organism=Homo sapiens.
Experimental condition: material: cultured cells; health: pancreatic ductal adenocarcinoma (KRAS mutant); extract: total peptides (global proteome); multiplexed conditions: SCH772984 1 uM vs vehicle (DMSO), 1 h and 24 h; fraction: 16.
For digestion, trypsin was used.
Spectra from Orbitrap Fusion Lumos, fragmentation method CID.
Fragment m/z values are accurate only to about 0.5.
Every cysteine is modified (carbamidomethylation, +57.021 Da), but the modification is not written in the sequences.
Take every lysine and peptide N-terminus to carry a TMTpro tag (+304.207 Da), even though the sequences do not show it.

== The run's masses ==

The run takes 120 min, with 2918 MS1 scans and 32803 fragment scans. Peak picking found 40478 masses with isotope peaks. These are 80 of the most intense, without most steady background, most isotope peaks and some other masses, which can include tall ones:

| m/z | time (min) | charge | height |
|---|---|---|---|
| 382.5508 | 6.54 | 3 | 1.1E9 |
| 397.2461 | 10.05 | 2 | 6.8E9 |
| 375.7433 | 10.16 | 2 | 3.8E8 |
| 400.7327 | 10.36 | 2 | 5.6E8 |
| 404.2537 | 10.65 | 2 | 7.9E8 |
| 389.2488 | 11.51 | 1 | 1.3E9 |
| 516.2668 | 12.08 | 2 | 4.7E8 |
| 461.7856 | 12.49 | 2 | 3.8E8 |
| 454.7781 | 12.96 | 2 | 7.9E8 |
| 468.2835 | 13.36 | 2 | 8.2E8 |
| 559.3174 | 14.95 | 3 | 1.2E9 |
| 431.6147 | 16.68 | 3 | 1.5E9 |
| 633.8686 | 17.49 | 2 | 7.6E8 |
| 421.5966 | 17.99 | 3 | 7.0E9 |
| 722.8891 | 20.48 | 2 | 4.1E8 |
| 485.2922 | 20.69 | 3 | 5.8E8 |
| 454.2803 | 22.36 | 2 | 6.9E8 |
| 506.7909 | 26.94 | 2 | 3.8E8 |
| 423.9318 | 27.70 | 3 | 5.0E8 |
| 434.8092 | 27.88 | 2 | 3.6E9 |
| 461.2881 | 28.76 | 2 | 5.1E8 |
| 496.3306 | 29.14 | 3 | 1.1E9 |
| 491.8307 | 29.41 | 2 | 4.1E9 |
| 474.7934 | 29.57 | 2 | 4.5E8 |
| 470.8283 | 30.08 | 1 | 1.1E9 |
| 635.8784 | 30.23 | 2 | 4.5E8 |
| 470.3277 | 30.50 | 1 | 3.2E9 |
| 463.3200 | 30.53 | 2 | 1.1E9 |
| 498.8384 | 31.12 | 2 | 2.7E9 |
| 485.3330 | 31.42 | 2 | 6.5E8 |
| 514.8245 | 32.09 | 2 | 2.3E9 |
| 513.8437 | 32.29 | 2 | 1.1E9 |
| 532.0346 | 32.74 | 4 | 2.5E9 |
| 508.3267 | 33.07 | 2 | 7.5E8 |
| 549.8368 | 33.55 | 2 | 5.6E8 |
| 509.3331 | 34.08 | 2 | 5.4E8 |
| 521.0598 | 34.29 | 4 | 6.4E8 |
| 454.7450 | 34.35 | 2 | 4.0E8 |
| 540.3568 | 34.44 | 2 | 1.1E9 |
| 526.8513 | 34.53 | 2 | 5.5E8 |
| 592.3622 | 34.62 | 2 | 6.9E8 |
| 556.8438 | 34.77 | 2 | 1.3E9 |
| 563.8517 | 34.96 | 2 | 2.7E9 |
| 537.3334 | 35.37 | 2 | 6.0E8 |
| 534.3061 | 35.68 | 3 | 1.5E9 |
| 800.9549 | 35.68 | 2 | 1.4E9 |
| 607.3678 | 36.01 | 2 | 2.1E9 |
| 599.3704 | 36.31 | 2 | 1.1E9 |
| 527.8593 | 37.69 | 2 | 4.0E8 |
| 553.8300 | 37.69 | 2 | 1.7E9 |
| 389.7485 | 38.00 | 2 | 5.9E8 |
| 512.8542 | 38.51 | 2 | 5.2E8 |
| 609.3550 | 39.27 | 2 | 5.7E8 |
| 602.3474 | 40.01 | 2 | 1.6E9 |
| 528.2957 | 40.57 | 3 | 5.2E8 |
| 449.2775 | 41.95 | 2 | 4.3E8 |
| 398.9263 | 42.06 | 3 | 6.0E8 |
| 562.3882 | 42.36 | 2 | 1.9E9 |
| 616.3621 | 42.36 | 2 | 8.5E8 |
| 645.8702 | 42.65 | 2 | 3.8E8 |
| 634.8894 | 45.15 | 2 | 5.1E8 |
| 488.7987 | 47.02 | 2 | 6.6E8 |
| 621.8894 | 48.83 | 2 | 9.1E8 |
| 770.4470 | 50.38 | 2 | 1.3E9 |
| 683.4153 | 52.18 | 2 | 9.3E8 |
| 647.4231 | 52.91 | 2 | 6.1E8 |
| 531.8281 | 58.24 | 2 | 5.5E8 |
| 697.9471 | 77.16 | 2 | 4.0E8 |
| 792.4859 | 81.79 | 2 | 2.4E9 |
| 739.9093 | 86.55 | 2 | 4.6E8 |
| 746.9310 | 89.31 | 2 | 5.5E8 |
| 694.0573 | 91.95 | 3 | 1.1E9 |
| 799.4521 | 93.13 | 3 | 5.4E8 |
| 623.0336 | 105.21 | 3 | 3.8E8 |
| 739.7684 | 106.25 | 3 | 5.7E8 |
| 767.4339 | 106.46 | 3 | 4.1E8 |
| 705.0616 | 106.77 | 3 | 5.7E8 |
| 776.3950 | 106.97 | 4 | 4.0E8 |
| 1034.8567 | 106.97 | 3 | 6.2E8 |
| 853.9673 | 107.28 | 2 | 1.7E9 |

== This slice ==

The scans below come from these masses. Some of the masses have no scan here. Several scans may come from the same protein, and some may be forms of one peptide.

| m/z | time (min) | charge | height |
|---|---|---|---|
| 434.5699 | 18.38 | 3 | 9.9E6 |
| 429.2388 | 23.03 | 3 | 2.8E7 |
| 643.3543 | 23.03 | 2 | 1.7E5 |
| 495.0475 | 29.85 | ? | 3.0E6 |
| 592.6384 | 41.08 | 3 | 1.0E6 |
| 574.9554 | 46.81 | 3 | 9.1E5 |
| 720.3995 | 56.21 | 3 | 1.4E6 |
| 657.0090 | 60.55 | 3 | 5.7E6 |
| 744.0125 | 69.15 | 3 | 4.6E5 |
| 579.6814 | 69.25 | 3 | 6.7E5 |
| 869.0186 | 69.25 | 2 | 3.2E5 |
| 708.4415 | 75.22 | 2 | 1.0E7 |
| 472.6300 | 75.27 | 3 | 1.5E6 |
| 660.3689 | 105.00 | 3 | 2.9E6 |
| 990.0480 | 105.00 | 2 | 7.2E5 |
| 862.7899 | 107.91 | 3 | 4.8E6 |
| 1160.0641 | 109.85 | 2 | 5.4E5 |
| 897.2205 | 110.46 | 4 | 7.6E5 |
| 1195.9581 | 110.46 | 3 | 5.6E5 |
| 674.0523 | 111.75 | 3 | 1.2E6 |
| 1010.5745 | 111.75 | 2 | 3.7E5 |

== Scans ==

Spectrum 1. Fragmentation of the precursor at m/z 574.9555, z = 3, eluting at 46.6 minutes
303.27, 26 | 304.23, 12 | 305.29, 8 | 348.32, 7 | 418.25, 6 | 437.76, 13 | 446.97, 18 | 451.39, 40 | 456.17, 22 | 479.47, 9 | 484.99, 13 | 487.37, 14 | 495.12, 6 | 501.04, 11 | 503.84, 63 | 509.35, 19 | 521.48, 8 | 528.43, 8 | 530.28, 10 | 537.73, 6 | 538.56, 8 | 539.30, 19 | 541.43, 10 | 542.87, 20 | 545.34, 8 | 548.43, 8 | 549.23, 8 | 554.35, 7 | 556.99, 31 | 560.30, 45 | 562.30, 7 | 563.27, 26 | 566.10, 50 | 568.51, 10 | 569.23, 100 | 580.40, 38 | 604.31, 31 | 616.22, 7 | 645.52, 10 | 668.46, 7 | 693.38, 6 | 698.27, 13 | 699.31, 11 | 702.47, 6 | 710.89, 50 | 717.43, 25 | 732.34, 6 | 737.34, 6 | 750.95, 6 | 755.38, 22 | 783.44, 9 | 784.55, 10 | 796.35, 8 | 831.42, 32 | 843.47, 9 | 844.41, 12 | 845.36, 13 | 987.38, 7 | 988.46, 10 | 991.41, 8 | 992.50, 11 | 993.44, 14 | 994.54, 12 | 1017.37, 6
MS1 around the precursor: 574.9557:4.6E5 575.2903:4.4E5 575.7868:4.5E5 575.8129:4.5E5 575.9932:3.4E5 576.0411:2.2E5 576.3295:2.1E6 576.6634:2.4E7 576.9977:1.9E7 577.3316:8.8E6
Proposed sequence: EAYSHNLWDGAR
How sure: 99%
Other possibilities: nothing close
Source protein: DGAT1/2-independent enzyme synthesizing storage lipids (TMEM68, Q96MH6)
Ion assignments:
* 303.27 = y3
* 418.25 = y4
* 446.97 = b5²⁺
* 484.99 = y8²⁺
* 487.37 = b2-H2O
* 503.84 = b6²⁺
* 528.43 = y9²⁺
* 560.30 = b7²⁺
* 569.23 = precursor-H2O³⁺
* 604.31 = y5
* 645.52 = y11²⁺
* 668.46 = b3
* 710.89 = b9²⁺
* 717.43 = y6
* 737.34 = b4-H2O
* 755.38 = b4
* 831.42 = y7
* 988.46 = b6-H2O

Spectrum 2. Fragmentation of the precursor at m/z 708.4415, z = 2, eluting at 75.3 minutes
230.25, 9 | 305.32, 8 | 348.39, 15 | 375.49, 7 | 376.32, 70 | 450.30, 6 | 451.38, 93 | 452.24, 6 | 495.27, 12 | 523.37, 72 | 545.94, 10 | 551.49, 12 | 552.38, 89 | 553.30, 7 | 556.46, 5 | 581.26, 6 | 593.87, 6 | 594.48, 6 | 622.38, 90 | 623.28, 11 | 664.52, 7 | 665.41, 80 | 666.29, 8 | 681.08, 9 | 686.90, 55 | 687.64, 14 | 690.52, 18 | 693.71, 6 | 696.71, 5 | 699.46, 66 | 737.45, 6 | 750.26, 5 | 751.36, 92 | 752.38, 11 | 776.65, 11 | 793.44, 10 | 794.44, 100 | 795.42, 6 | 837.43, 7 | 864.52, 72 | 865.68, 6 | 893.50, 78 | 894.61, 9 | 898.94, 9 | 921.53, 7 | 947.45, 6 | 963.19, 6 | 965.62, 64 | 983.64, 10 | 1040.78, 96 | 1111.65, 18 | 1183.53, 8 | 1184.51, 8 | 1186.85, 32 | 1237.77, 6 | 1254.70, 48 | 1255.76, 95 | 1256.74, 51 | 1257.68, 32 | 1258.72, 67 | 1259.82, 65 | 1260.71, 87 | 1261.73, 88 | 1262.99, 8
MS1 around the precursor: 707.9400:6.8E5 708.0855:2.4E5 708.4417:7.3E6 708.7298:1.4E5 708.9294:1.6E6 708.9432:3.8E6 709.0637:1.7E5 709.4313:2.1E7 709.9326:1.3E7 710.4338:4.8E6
Proposed sequence: AFVELTK
How sure: 99%
Other possibilities: nothing close
Source protein: Phosphoacetylglucosamine mutase (PGM3, O95394)
Ion assignments:
* 348.39 = a1
* 376.32 = b1
* 451.38 = y1
* 452.24 = y1 M+1
* 495.27 = a2
* 523.37 = b2
* 552.38 = y2
* 553.30 = y2 M+1
* 594.48 = a3
* 622.38 = b3
* 623.28 = b3 M+1
* 665.41 = y3
* 666.29 = y3 M+1
* 699.46 = precursor-H2O²⁺
* 751.36 = b4
* 752.38 = b4 M+1
* 794.44 = y4
* 795.42 = y4 M+1
* 864.52 = b5
* 865.68 = b5 M+1
* 893.50 = y5
* 894.61 = y5 M+1
* 947.45 = b6-H2O
* 965.62 = b6
* 1040.78 = y6

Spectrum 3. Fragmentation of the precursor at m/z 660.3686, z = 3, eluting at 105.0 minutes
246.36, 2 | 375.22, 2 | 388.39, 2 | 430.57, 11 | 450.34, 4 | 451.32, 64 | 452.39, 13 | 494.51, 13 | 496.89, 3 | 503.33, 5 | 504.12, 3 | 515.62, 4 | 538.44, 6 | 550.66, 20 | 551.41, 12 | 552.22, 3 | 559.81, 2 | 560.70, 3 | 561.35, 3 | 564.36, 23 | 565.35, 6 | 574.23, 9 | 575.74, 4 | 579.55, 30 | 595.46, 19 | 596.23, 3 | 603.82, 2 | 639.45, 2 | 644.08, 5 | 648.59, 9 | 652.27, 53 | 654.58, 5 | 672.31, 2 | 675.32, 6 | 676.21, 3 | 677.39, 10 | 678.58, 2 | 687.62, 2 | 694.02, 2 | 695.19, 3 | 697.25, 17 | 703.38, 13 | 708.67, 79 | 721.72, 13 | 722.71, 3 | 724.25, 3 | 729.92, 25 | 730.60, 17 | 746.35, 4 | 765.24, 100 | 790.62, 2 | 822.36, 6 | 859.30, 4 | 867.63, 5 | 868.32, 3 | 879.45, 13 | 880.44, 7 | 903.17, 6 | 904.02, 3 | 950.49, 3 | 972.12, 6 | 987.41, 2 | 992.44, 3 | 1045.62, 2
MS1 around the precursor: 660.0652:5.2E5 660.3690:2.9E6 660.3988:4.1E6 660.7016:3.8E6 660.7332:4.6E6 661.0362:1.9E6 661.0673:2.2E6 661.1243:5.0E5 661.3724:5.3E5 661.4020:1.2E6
Proposed sequence: VDNLLQLGFTAQEAR
How sure: 90%
Other possibilities: nothing close
Source protein: NEDD8 ultimate buster 1 (NUB1, Q9Y5A7)
Ion assignments:
* 375.22 = y3
* 494.51 = b6²⁺
* 496.89 = y9²⁺
* 503.33 = y4
* 550.66 = b7²⁺
* 574.23 = y5
* 579.55 = b8²⁺
* 675.32 = y6
* 676.21 = y6 M+1
* 703.38 = b10²⁺
* 729.92 = b11-H2O²⁺
* 746.35 = b4
* 822.36 = y7
* 867.63 = b13²⁺
* 879.45 = y8
* 880.44 = y8 M+1
* 903.17 = b14²⁺
* 992.44 = y9

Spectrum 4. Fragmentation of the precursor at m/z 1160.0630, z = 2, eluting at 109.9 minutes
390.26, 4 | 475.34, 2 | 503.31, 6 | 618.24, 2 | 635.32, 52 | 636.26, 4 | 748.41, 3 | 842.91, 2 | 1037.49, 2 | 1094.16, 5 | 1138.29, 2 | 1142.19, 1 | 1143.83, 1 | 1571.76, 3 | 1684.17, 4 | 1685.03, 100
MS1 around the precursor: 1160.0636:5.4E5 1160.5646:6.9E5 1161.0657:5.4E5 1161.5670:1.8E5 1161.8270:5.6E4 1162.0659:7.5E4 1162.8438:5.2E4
Proposed sequence: VFIM(ox)DNCEELIPEYLN
How sure: 60%
Other possibilities: something unlisted (40%)
Source protein: Heat shock protein HSP 90-alpha (HSP90AA1, P07900), if the peptide is right
Ion assignments:
* 618.24 = y5-NH3
* 635.32 = y5
* 636.26 = y5 M+1
* 748.41 = y6
* 1571.76 = b10
* 1685.03 = b11

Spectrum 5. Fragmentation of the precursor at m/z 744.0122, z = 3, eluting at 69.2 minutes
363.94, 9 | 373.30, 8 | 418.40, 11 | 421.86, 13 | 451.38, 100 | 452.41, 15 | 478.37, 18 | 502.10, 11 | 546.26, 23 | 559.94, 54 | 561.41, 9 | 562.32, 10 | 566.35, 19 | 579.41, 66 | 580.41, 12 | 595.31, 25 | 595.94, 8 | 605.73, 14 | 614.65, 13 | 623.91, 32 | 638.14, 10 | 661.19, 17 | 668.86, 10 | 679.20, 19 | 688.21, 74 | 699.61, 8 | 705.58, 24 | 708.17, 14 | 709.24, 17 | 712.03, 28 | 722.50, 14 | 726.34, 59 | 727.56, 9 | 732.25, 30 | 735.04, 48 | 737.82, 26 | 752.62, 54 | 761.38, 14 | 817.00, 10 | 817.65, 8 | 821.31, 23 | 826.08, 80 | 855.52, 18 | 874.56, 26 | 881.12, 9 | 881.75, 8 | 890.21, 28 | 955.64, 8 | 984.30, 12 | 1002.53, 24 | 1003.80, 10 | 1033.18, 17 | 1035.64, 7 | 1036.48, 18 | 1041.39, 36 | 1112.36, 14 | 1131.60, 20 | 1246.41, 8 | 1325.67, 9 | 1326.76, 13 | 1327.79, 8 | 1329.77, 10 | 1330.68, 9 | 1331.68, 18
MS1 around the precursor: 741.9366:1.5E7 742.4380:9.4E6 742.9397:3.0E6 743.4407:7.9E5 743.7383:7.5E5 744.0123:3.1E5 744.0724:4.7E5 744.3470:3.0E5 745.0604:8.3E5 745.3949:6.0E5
Proposed sequence: GIAAQPLYAGYCN(deam)HENM(ox)
How sure: 60%
Other possibilities: GIAAQPLYAGYCNHEN(deam)M(ox) (30%)
The site of the modification is ambiguous.
Source protein: Beta-hexosaminidase subunit beta (HEXB, P07686)
Ion assignments, taking the likeliest candidate:
* 546.26 = y4
* 559.94 = b8²⁺
* 595.31 = b9²⁺
* 623.91 = b10²⁺
* 638.14 = y10²⁺
* 661.19 = y5
* 705.58 = b11²⁺
* 821.31 = y6
* 955.64 = b7
* 984.30 = y7
* 1033.18 = b16²⁺
* 1041.39 = y8
* 1112.36 = y9

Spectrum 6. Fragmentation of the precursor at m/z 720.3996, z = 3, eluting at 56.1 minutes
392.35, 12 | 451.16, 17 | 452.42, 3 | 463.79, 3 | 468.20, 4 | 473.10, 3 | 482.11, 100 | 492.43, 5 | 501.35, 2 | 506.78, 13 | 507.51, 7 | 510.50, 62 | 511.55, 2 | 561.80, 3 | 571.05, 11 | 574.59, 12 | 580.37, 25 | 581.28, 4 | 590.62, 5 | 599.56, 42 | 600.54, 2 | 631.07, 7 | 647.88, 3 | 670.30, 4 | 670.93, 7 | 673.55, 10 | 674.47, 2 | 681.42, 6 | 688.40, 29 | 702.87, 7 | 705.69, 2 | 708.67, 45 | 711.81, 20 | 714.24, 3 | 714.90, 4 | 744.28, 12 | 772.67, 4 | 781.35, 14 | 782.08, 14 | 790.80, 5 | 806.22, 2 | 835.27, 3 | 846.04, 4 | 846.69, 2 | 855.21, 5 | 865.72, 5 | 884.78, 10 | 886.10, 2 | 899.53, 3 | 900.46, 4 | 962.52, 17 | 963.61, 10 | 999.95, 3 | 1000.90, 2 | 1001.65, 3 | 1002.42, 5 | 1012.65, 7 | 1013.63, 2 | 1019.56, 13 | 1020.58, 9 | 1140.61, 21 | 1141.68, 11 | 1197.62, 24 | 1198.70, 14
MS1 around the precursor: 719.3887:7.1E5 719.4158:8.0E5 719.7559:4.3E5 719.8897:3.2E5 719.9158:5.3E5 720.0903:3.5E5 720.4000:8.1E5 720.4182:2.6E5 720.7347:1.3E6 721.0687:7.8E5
Proposed sequence: SPPSPELQGPPSTEK
How sure: 99%
Other possibilities: nothing close
Source protein: Bcl-2-like protein 12 (BCL2L12, Q9HB09)
Ion assignments:
* 392.35 = b1
* 451.16 = y1
* 482.11 = y6²⁺
* 506.78 = b7²⁺
* 510.50 = y7²⁺
* 571.05 = b8²⁺
* 574.59 = y8²⁺
* 580.37 = y2
* 581.28 = y2 M+1
* 599.56 = b9²⁺
* 631.07 = y9²⁺
* 647.88 = b10²⁺
* 681.42 = y3
* 744.28 = y11²⁺
* 781.35 = b13-H2O²⁺
* 884.78 = y14²⁺
* 899.53 = b6
* 962.52 = y6
* 963.61 = y6 M+1
* 1012.65 = b7
* 1013.63 = b7 M+1
* 1019.56 = y7
* 1020.58 = y7 M+1
* 1140.61 = b8
* 1141.68 = b8 M+1
* 1197.62 = b9
* 1198.70 = b9 M+1

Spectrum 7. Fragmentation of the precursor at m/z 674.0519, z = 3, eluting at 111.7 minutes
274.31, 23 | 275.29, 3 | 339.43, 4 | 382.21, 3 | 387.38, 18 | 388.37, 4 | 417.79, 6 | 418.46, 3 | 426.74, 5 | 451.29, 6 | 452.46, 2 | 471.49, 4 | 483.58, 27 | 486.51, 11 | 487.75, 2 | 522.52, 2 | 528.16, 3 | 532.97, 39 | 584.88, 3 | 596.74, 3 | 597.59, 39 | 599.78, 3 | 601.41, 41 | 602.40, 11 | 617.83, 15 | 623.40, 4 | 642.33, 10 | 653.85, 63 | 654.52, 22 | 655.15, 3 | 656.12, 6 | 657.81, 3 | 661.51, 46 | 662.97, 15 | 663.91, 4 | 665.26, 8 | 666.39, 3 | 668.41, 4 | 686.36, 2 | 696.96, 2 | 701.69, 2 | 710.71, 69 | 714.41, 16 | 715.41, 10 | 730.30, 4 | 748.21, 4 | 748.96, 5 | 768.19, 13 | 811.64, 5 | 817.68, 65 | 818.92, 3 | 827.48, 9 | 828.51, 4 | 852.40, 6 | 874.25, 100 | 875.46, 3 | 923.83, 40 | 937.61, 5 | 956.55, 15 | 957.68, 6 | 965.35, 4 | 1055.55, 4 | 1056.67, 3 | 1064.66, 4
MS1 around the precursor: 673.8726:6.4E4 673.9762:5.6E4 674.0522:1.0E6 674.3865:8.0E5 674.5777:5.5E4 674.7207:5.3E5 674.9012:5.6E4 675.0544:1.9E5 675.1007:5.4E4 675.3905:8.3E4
Proposed sequence: SCQTALVEILDVIVR
How sure: 99%
Other possibilities: nothing close
Source protein: Isoleucine--tRNA ligase, mitochondrial (IARS2, Q9NSE4)
Ion assignments:
* 274.31 = y2
* 387.38 = y3
* 388.37 = y3 M+1
* 483.58 = b6²⁺
* 486.51 = y4
* 532.97 = b7²⁺
* 584.88 = y10²⁺
* 597.59 = b8²⁺
* 601.41 = y5
* 602.40 = y5 M+1
* 653.85 = b9²⁺
* 710.71 = b10²⁺
* 714.41 = y6
* 768.19 = b11²⁺
* 817.68 = b12²⁺
* 827.48 = y7
* 828.51 = y7 M+1
* 852.40 = b5
* 874.25 = b13²⁺
* 923.83 = b14²⁺
* 956.55 = y8
* 957.68 = y8 M+1
* 1055.55 = y9
* 1064.66 = b7

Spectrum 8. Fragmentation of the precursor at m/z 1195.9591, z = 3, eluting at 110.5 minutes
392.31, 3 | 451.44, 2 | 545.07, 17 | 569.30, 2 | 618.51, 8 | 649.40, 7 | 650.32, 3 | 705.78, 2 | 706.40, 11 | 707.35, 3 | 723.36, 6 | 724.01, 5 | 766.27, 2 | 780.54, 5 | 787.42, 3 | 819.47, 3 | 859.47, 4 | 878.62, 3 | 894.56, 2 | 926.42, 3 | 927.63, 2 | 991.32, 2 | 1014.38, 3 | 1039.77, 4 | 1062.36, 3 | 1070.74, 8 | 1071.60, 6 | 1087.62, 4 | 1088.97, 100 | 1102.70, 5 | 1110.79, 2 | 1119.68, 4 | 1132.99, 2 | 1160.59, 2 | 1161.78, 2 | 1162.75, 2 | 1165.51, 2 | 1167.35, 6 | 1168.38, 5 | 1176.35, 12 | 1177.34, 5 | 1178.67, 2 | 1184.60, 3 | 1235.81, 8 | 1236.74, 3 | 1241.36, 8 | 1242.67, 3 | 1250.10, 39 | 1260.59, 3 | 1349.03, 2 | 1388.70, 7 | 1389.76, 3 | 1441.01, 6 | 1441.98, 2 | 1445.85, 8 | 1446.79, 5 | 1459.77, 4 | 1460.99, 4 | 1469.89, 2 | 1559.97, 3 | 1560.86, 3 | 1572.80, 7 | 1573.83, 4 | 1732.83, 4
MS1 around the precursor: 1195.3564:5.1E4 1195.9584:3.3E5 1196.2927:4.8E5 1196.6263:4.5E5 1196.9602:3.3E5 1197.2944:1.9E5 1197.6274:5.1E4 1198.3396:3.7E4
Proposed sequence: SPQELDQGTGAALCFFNPLFPGDLGPTK
How sure: 99%
Other possibilities: nothing close
Source protein: Ras and Rab interactor 1 (RIN1, Q13671)
Ion assignments:
* 392.31 = b1
* 451.44 = y1
* 545.07 = y8²⁺
* 618.51 = y9²⁺
* 649.40 = y3
* 650.32 = y3 M+1
* 706.40 = y4
* 707.35 = y4 M+1
* 780.54 = y12²⁺
* 819.47 = y5
* 859.47 = b5
* 1070.74 = b17²⁺ or y8-H2O
* 1102.70 = b7
* 1119.68 = b18²⁺
* 1176.35 = b19²⁺
* 1235.81 = y9
* 1236.74 = y9 M+1
* 1250.10 = b20²⁺
* 1260.59 = b9
* 1388.70 = b11
* 1389.76 = b11 M+1
* 1445.85 = y11
* 1446.79 = y11 M+1
* 1459.77 = b12
* 1559.97 = y12
* 1560.86 = y12 M+1
* 1572.80 = b13
* 1573.83 = b13 M+1
* 1732.83 = b14

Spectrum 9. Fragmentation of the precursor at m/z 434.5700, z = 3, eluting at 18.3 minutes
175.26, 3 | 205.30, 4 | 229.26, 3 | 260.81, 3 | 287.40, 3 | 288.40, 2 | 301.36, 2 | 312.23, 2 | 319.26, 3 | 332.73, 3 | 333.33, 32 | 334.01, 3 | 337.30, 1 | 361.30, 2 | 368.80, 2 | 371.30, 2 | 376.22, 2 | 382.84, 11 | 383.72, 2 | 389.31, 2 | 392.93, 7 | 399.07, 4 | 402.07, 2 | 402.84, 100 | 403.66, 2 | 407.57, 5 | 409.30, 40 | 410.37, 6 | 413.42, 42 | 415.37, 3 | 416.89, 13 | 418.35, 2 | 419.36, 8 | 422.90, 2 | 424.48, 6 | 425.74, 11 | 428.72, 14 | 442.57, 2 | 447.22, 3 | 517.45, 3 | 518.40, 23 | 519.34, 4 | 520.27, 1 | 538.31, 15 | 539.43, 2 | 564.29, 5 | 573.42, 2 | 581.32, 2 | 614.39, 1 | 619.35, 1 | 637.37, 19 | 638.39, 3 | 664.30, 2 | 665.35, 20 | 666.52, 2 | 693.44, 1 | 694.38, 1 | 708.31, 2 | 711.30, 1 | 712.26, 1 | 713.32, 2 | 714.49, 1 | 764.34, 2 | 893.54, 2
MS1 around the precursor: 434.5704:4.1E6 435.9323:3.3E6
Proposed sequence: NVM(ox)VEPHR
How sure: 99%
Other possibilities: nothing close
Source protein: rRNA 2'-O-methyltransferase fibrillarin (FBL, P22087)
Ion assignments:
* 175.26 = y1
* 205.30 = y3²⁺
* 319.26 = y5²⁺
* 333.33 = b3²⁺
* 382.84 = b4²⁺
* 392.93 = y6²⁺
* 409.30 = y3
* 410.37 = y3 M+1
* 419.36 = b1
* 428.72 = precursor-H2O³⁺
* 447.22 = b5²⁺
* 518.40 = b2
* 519.34 = b2 M+1
* 538.31 = y4
* 539.43 = y4 M+1
* 564.29 = b7²⁺
* 637.37 = y5 or a3
* 665.35 = b3
* 666.52 = b3 M+1
* 764.34 = b4
* 893.54 = b5

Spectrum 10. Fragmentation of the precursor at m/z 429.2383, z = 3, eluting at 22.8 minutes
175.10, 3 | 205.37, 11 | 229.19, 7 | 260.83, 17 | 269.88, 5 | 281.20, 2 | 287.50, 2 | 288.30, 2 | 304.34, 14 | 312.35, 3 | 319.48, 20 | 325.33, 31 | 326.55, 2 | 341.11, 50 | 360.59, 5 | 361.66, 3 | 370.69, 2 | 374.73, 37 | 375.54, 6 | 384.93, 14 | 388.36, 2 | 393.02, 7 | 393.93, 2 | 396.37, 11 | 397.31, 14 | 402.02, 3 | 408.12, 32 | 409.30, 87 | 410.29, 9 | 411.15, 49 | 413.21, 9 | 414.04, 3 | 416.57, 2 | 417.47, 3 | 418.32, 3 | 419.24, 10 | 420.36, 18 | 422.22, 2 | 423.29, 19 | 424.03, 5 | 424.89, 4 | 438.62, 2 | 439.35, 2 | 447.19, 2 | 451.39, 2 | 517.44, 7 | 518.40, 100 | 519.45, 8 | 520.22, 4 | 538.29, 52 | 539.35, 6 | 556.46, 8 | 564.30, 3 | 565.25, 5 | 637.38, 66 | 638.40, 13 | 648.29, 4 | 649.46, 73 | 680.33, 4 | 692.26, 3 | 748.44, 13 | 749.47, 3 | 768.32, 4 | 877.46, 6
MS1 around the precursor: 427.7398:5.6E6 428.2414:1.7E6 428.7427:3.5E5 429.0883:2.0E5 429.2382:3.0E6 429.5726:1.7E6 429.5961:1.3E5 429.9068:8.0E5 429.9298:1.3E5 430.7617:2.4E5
Compared with scan 9, the neutral mass is about 16.00 Da lighter. Shared peaks include scan 9's b1, b2, y1, y3, y3²⁺, y4 and y5²⁺. Moved by the same mass, divided by the ion's charge: scan 9's b3 to 649.46, b3²⁺ to 325.33, b4 to 748.44, b4²⁺ to 374.73, b5 to 877.46.
Proposed sequence: NVMVEPHR
How sure: 99%
Other possibilities: nothing close
Source protein: rRNA 2'-O-methyltransferase fibrillarin (FBL, P22087)
Ion assignments:
* 175.10 = y1
* 205.37 = y3²⁺
* 260.83 = y4-H2O²⁺
* 269.88 = y4²⁺
* 312.35 = y2
* 319.48 = y5²⁺
* 325.33 = b3²⁺
* 374.73 = b4²⁺
* 384.93 = y6²⁺
* 409.30 = y3
* 410.29 = y3 M+1
* 419.24 = b1
* 423.29 = precursor-H2O³⁺
* 439.35 = b5²⁺
* 518.40 = b2
* 519.45 = b2 M+1
* 538.29 = y4
* 539.35 = y4 M+1
* 556.46 = b7²⁺
* 637.38 = y5
* 638.40 = y5 M+1
* 649.46 = b3
* 748.44 = b4
* 749.47 = b4 M+1
* 768.32 = y6
* 877.46 = b5

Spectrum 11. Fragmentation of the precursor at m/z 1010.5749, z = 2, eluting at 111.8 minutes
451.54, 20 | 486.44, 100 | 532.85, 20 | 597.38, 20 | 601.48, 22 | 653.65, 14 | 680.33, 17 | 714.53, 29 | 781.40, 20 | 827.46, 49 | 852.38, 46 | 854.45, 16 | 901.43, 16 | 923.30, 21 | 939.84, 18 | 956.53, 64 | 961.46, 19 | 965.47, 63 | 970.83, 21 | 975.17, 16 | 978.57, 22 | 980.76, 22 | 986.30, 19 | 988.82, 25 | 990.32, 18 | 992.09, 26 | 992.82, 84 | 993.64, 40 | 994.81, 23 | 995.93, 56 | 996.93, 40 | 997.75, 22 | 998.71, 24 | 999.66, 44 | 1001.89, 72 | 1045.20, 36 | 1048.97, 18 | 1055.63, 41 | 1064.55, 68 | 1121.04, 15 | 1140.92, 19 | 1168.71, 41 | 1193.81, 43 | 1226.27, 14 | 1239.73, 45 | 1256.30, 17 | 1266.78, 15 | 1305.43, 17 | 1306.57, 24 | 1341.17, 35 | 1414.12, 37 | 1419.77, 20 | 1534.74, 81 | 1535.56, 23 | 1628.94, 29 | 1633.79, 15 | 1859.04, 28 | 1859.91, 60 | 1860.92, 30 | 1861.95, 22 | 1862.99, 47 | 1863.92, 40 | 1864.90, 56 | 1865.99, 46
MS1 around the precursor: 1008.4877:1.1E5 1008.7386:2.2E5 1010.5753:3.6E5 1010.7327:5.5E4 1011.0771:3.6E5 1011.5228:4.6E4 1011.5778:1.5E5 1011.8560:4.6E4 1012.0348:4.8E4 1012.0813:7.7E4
The same neutral mass as scan 7, at another charge and at about the same time. Recurring here: that scan's b5, b7, y4, y5, y6, y7, y8 and y9.
Proposed sequence: SCQTALVEILDVIVR
How sure: 99%
Other possibilities: nothing close
Source protein: Isoleucine--tRNA ligase, mitochondrial (IARS2, Q9NSE4)
Ion assignments:
* 486.44 = y4
* 601.48 = y5
* 680.33 = b3
* 714.53 = y6
* 781.40 = b4
* 827.46 = y7
* 852.38 = b5
* 956.53 = y8
* 965.47 = b6
* 1001.89 = precursor-H2O²⁺
* 1055.63 = y9
* 1064.55 = b7
* 1168.71 = y10
* 1239.73 = y11
* 1306.57 = b9
* 1419.77 = b10
* 1534.74 = b11
* 1535.56 = b11 M+1
* 1628.94 = y14
* 1633.79 = b12

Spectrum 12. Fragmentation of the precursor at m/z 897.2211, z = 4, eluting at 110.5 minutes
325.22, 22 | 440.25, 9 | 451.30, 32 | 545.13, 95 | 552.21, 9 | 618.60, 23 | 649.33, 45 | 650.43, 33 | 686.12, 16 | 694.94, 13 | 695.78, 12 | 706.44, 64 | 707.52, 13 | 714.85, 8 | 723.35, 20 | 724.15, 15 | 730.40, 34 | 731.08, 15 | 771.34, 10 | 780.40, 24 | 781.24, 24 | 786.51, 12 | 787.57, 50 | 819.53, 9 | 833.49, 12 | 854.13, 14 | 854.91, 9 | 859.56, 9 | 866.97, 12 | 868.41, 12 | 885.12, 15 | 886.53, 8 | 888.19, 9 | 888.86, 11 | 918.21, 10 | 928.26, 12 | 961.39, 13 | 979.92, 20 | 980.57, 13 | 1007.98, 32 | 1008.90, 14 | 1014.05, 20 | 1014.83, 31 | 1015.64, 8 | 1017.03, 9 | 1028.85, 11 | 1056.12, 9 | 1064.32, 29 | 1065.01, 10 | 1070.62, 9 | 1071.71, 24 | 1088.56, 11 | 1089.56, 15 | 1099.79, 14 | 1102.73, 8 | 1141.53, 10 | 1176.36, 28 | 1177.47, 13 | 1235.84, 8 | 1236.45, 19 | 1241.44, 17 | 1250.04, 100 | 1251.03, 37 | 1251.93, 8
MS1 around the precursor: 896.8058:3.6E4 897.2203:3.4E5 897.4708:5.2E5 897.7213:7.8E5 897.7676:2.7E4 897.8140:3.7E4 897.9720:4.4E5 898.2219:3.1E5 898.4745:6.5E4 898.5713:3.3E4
The same neutral mass as scan 8, in a different charge state and at about the same time. Shared peaks include that scan's y1, y3, y4, y5, y8²⁺, y9, y9²⁺ and y12²⁺.
Proposed sequence: SPQELDQGTGAALCFFNPLFPGDLGPTK
How sure: 99%
Other possibilities: nothing close
Source protein: Ras and Rab interactor 1 (RIN1, Q13671)
Ion assignments:
* 325.22 = y3²⁺
* 451.30 = y1
* 545.13 = y8²⁺
* 552.21 = y2
* 618.60 = y9²⁺
* 649.33 = y3
* 706.44 = y4
* 707.52 = y4 M+1
* 730.40 = b12²⁺
* 780.40 = y12²⁺
* 819.53 = y5
* 854.13 = y13²⁺
* 859.56 = b5
* 866.97 = b14²⁺
* 1007.98 = y15²⁺
* 1014.05 = b16²⁺
* 1064.32 = y16²⁺
* 1070.62 = y8-H2O
* 1088.56 = y8
* 1099.79 = y17²⁺
* 1102.73 = b7
* 1141.53 = b8-H2O
* 1176.36 = b19²⁺
* 1235.84 = y9
* 1250.04 = b20²⁺

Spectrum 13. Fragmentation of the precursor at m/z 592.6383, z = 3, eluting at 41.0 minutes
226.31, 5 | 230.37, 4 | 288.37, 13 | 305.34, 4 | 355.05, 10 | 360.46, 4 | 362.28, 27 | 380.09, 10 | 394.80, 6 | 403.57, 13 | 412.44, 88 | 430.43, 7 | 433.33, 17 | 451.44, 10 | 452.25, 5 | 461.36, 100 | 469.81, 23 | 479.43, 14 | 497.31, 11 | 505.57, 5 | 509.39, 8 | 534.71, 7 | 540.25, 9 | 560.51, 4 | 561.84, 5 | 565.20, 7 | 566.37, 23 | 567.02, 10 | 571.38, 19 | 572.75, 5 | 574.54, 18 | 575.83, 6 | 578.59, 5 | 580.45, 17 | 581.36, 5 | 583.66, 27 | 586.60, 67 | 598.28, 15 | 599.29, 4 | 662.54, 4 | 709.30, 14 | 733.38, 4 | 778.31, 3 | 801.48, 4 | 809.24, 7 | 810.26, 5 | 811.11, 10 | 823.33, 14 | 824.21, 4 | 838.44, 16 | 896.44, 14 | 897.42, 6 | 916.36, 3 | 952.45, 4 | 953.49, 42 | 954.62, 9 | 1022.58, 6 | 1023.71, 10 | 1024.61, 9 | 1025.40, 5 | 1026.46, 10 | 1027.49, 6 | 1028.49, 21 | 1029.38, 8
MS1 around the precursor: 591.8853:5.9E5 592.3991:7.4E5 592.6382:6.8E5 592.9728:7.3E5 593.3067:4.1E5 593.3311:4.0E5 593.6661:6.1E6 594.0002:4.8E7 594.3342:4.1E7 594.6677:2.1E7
Proposed sequence: GFSLEDPQTHANR
How sure: 99%
Other possibilities: nothing close
Source protein: Heat shock protein HSP 90-alpha (HSP90AA1, P07900)
Ion assignments:
* 362.28 = b1
* 412.44 = y7²⁺
* 469.81 = y8²⁺
* 497.31 = y4
* 509.39 = b2
* 586.60 = precursor-H2O³⁺
* 598.28 = y5
* 599.29 = y5 M+1
* 801.48 = b12²⁺
* 823.33 = y7
* 824.21 = y7 M+1
* 838.44 = b5
* 953.49 = b6
* 954.62 = b6 M+1

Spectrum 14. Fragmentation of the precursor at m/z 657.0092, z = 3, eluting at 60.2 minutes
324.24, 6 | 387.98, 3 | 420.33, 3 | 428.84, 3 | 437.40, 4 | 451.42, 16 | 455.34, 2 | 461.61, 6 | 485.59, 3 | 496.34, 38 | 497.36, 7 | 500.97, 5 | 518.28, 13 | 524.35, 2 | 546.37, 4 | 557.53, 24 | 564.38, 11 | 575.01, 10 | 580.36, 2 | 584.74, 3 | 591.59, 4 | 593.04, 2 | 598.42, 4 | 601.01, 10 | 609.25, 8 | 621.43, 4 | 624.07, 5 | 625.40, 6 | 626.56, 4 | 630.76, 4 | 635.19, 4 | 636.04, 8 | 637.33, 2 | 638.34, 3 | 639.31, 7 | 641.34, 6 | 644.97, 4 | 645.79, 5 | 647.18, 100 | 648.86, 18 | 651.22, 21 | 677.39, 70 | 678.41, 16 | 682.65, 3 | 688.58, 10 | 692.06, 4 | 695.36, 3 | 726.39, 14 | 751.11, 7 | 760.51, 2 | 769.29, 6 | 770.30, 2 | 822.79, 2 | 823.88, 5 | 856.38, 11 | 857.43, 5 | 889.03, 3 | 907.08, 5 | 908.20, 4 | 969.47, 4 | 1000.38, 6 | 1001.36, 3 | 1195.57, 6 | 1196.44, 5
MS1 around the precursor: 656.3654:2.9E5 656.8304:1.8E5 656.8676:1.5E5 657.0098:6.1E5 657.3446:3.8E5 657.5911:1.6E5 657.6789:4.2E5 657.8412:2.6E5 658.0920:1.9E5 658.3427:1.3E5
Proposed sequence: DGSLPPELSCIPSHR
How sure: 99%
Other possibilities: nothing close
Source protein: FK506-binding protein 15 (FKBP15, Q5T1M5)
Ion assignments:
* 420.33 = b1
* 428.84 = y7²⁺
* 496.34 = y4
* 497.36 = y4 M+1
* 546.37 = b3-H2O
* 557.53 = b8²⁺
* 564.38 = b3
* 598.42 = y10²⁺
* 601.01 = b9²⁺
* 609.25 = y5
* 647.18 = y11²⁺
* 651.22 = precursor-H2O³⁺
* 677.39 = b4
* 678.41 = b4 M+1
* 769.29 = y6
* 770.30 = y6 M+1
* 856.38 = y7
* 857.43 = y7 M+1
* 969.47 = y8
* 1000.38 = b7
* 1001.36 = b7 M+1
* 1195.57 = y10
* 1196.44 = y10 M+1

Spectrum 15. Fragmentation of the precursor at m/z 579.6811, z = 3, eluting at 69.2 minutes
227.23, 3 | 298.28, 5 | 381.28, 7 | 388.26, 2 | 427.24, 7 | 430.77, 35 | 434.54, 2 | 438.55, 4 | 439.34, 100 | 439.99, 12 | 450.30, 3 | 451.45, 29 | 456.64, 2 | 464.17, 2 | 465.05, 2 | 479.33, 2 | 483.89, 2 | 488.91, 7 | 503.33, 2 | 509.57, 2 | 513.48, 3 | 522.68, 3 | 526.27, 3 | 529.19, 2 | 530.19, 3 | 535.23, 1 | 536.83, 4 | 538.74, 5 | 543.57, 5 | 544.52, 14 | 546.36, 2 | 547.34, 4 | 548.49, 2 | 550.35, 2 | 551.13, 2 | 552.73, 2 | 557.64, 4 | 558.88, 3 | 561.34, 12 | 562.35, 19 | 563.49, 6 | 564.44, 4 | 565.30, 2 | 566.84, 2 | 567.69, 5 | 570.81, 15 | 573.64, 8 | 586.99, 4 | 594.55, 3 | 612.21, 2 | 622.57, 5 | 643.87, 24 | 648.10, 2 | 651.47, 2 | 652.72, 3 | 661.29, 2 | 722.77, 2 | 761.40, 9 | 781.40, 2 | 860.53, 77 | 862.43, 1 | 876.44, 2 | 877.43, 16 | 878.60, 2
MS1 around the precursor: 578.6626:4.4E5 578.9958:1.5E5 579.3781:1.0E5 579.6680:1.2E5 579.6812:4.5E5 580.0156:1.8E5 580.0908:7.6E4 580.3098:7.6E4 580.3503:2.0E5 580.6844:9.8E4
Proposed sequence: TEIIVPEAEK
How sure: 99%
Other possibilities: nothing close
Source protein: EH domain-binding protein 1-like protein 1 (EHBP1L1, Q8N3D4)
Ion assignments:
* 430.77 = b5²⁺
* 439.34 = y5²⁺
* 451.45 = y1
* 488.91 = y6²⁺
* 562.35 = y2-H2O
* 563.49 = y2-H2O M+1
* 570.81 = b8-H2O²⁺ or b8-NH3²⁺
* 643.87 = b9²⁺
* 651.47 = y3
* 761.40 = b4
* 860.53 = b5
* 877.43 = y5
* 878.60 = y5 M+1

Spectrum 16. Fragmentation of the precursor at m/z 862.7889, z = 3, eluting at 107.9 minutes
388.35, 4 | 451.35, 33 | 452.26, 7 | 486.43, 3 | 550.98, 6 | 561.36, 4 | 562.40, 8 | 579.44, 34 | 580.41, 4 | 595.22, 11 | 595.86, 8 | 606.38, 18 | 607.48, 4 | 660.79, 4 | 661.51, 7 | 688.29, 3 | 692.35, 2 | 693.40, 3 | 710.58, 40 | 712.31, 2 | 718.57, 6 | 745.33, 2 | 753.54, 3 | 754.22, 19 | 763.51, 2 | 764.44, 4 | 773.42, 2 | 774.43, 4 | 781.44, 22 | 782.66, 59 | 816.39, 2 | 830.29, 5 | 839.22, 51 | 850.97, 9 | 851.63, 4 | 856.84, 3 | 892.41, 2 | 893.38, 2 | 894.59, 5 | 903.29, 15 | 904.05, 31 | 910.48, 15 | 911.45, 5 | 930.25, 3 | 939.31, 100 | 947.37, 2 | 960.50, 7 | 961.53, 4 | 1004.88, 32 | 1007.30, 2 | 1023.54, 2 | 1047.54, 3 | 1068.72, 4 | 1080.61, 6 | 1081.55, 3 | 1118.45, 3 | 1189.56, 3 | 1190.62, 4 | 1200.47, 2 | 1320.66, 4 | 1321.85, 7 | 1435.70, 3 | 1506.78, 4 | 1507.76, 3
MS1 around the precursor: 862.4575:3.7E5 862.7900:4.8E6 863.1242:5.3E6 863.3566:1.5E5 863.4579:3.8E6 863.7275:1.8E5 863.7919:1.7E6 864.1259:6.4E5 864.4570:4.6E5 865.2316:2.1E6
Proposed sequence: TSLPAWSAAMDAGLEAMQK
How sure: 99%
Other possibilities: nothing close
Source protein: Triokinase/FMN cyclase (TKFC, Q3LXA3)
Ion assignments:
* 451.35 = y1
* 452.26 = y1 M+1
* 561.36 = y2-H2O
* 562.40 = y2-NH3
* 579.44 = y2
* 580.41 = y2 M+1
* 595.22 = b9²⁺
* 606.38 = b3
* 607.48 = b3 M+1
* 693.40 = y3-NH3
* 710.58 = y3
* 718.57 = b11²⁺
* 754.22 = b12²⁺
* 763.51 = y4-H2O
* 764.44 = y4-NH3
* 773.42 = b13-H2O²⁺
* 774.43 = b5
* 781.44 = y4
* 782.66 = b13²⁺
* 839.22 = b14²⁺
* 892.41 = y5-H2O
* 894.59 = b15-H2O²⁺
* 903.29 = b15²⁺
* 910.48 = y5
* 911.45 = y5 M+1
* 939.31 = b16²⁺
* 960.50 = b6
* 961.53 = b6 M+1
* 1004.88 = b17²⁺
* 1023.54 = y6
* 1068.72 = b18²⁺
* 1080.61 = y7
* 1081.55 = y7 M+1
* 1189.56 = b9
* 1320.66 = b10
* 1435.70 = b11
* 1506.78 = b12
* 1507.76 = b12 M+1

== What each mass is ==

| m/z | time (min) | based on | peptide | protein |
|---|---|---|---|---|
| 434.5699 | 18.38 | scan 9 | NVM(ox)VEPHR | FBL |
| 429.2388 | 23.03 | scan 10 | NVMVEPHR | FBL |
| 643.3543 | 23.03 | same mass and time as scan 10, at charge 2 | NVMVEPHR | FBL |
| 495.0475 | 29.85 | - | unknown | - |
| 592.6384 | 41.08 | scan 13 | GFSLEDPQTHANR | HSP90AA1 |
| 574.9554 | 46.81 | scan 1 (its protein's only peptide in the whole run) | EAYSHNLWDGAR | TMEM68 (rests on one peptide) |
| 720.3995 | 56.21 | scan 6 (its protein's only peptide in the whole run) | SPPSPELQGPPSTEK | BCL2L12 (rests on one peptide) |
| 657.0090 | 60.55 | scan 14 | DGSLPPELSCIPSHR | FKBP15 |
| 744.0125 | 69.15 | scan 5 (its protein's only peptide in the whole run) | GIAAQPLYAGYCN(deam)HENM(ox) (site uncertain) | HEXB (rests on one peptide) |
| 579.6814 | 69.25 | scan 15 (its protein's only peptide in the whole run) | TEIIVPEAEK | EHBP1L1 (rests on one peptide) |
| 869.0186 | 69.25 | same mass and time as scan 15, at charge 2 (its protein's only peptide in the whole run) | TEIIVPEAEK | EHBP1L1 (rests on one peptide) |
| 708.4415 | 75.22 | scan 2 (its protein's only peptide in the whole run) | AFVELTK | PGM3 (rests on one peptide) |
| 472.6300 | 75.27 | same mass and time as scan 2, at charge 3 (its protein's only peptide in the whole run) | AFVELTK | PGM3 (rests on one peptide) |
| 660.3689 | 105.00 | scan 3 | VDNLLQLGFTAQEAR | NUB1 |
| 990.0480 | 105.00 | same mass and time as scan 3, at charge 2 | VDNLLQLGFTAQEAR | NUB1 |
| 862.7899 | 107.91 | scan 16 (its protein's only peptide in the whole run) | TSLPAWSAAMDAGLEAMQK | TKFC (rests on one peptide) |
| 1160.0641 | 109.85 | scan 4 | VFIM(ox)DNCEELIPEYLN (uncertain) | HSP90AA1, if the peptide is right |
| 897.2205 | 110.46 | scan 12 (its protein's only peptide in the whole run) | SPQELDQGTGAALCFFNPLFPGDLGPTK | RIN1 (rests on one peptide) |
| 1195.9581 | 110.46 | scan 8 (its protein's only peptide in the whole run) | SPQELDQGTGAALCFFNPLFPGDLGPTK | RIN1 (rests on one peptide) |
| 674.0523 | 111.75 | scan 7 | SCQTALVEILDVIVR | IARS2 |
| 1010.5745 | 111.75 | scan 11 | SCQTALVEILDVIVR | IARS2 |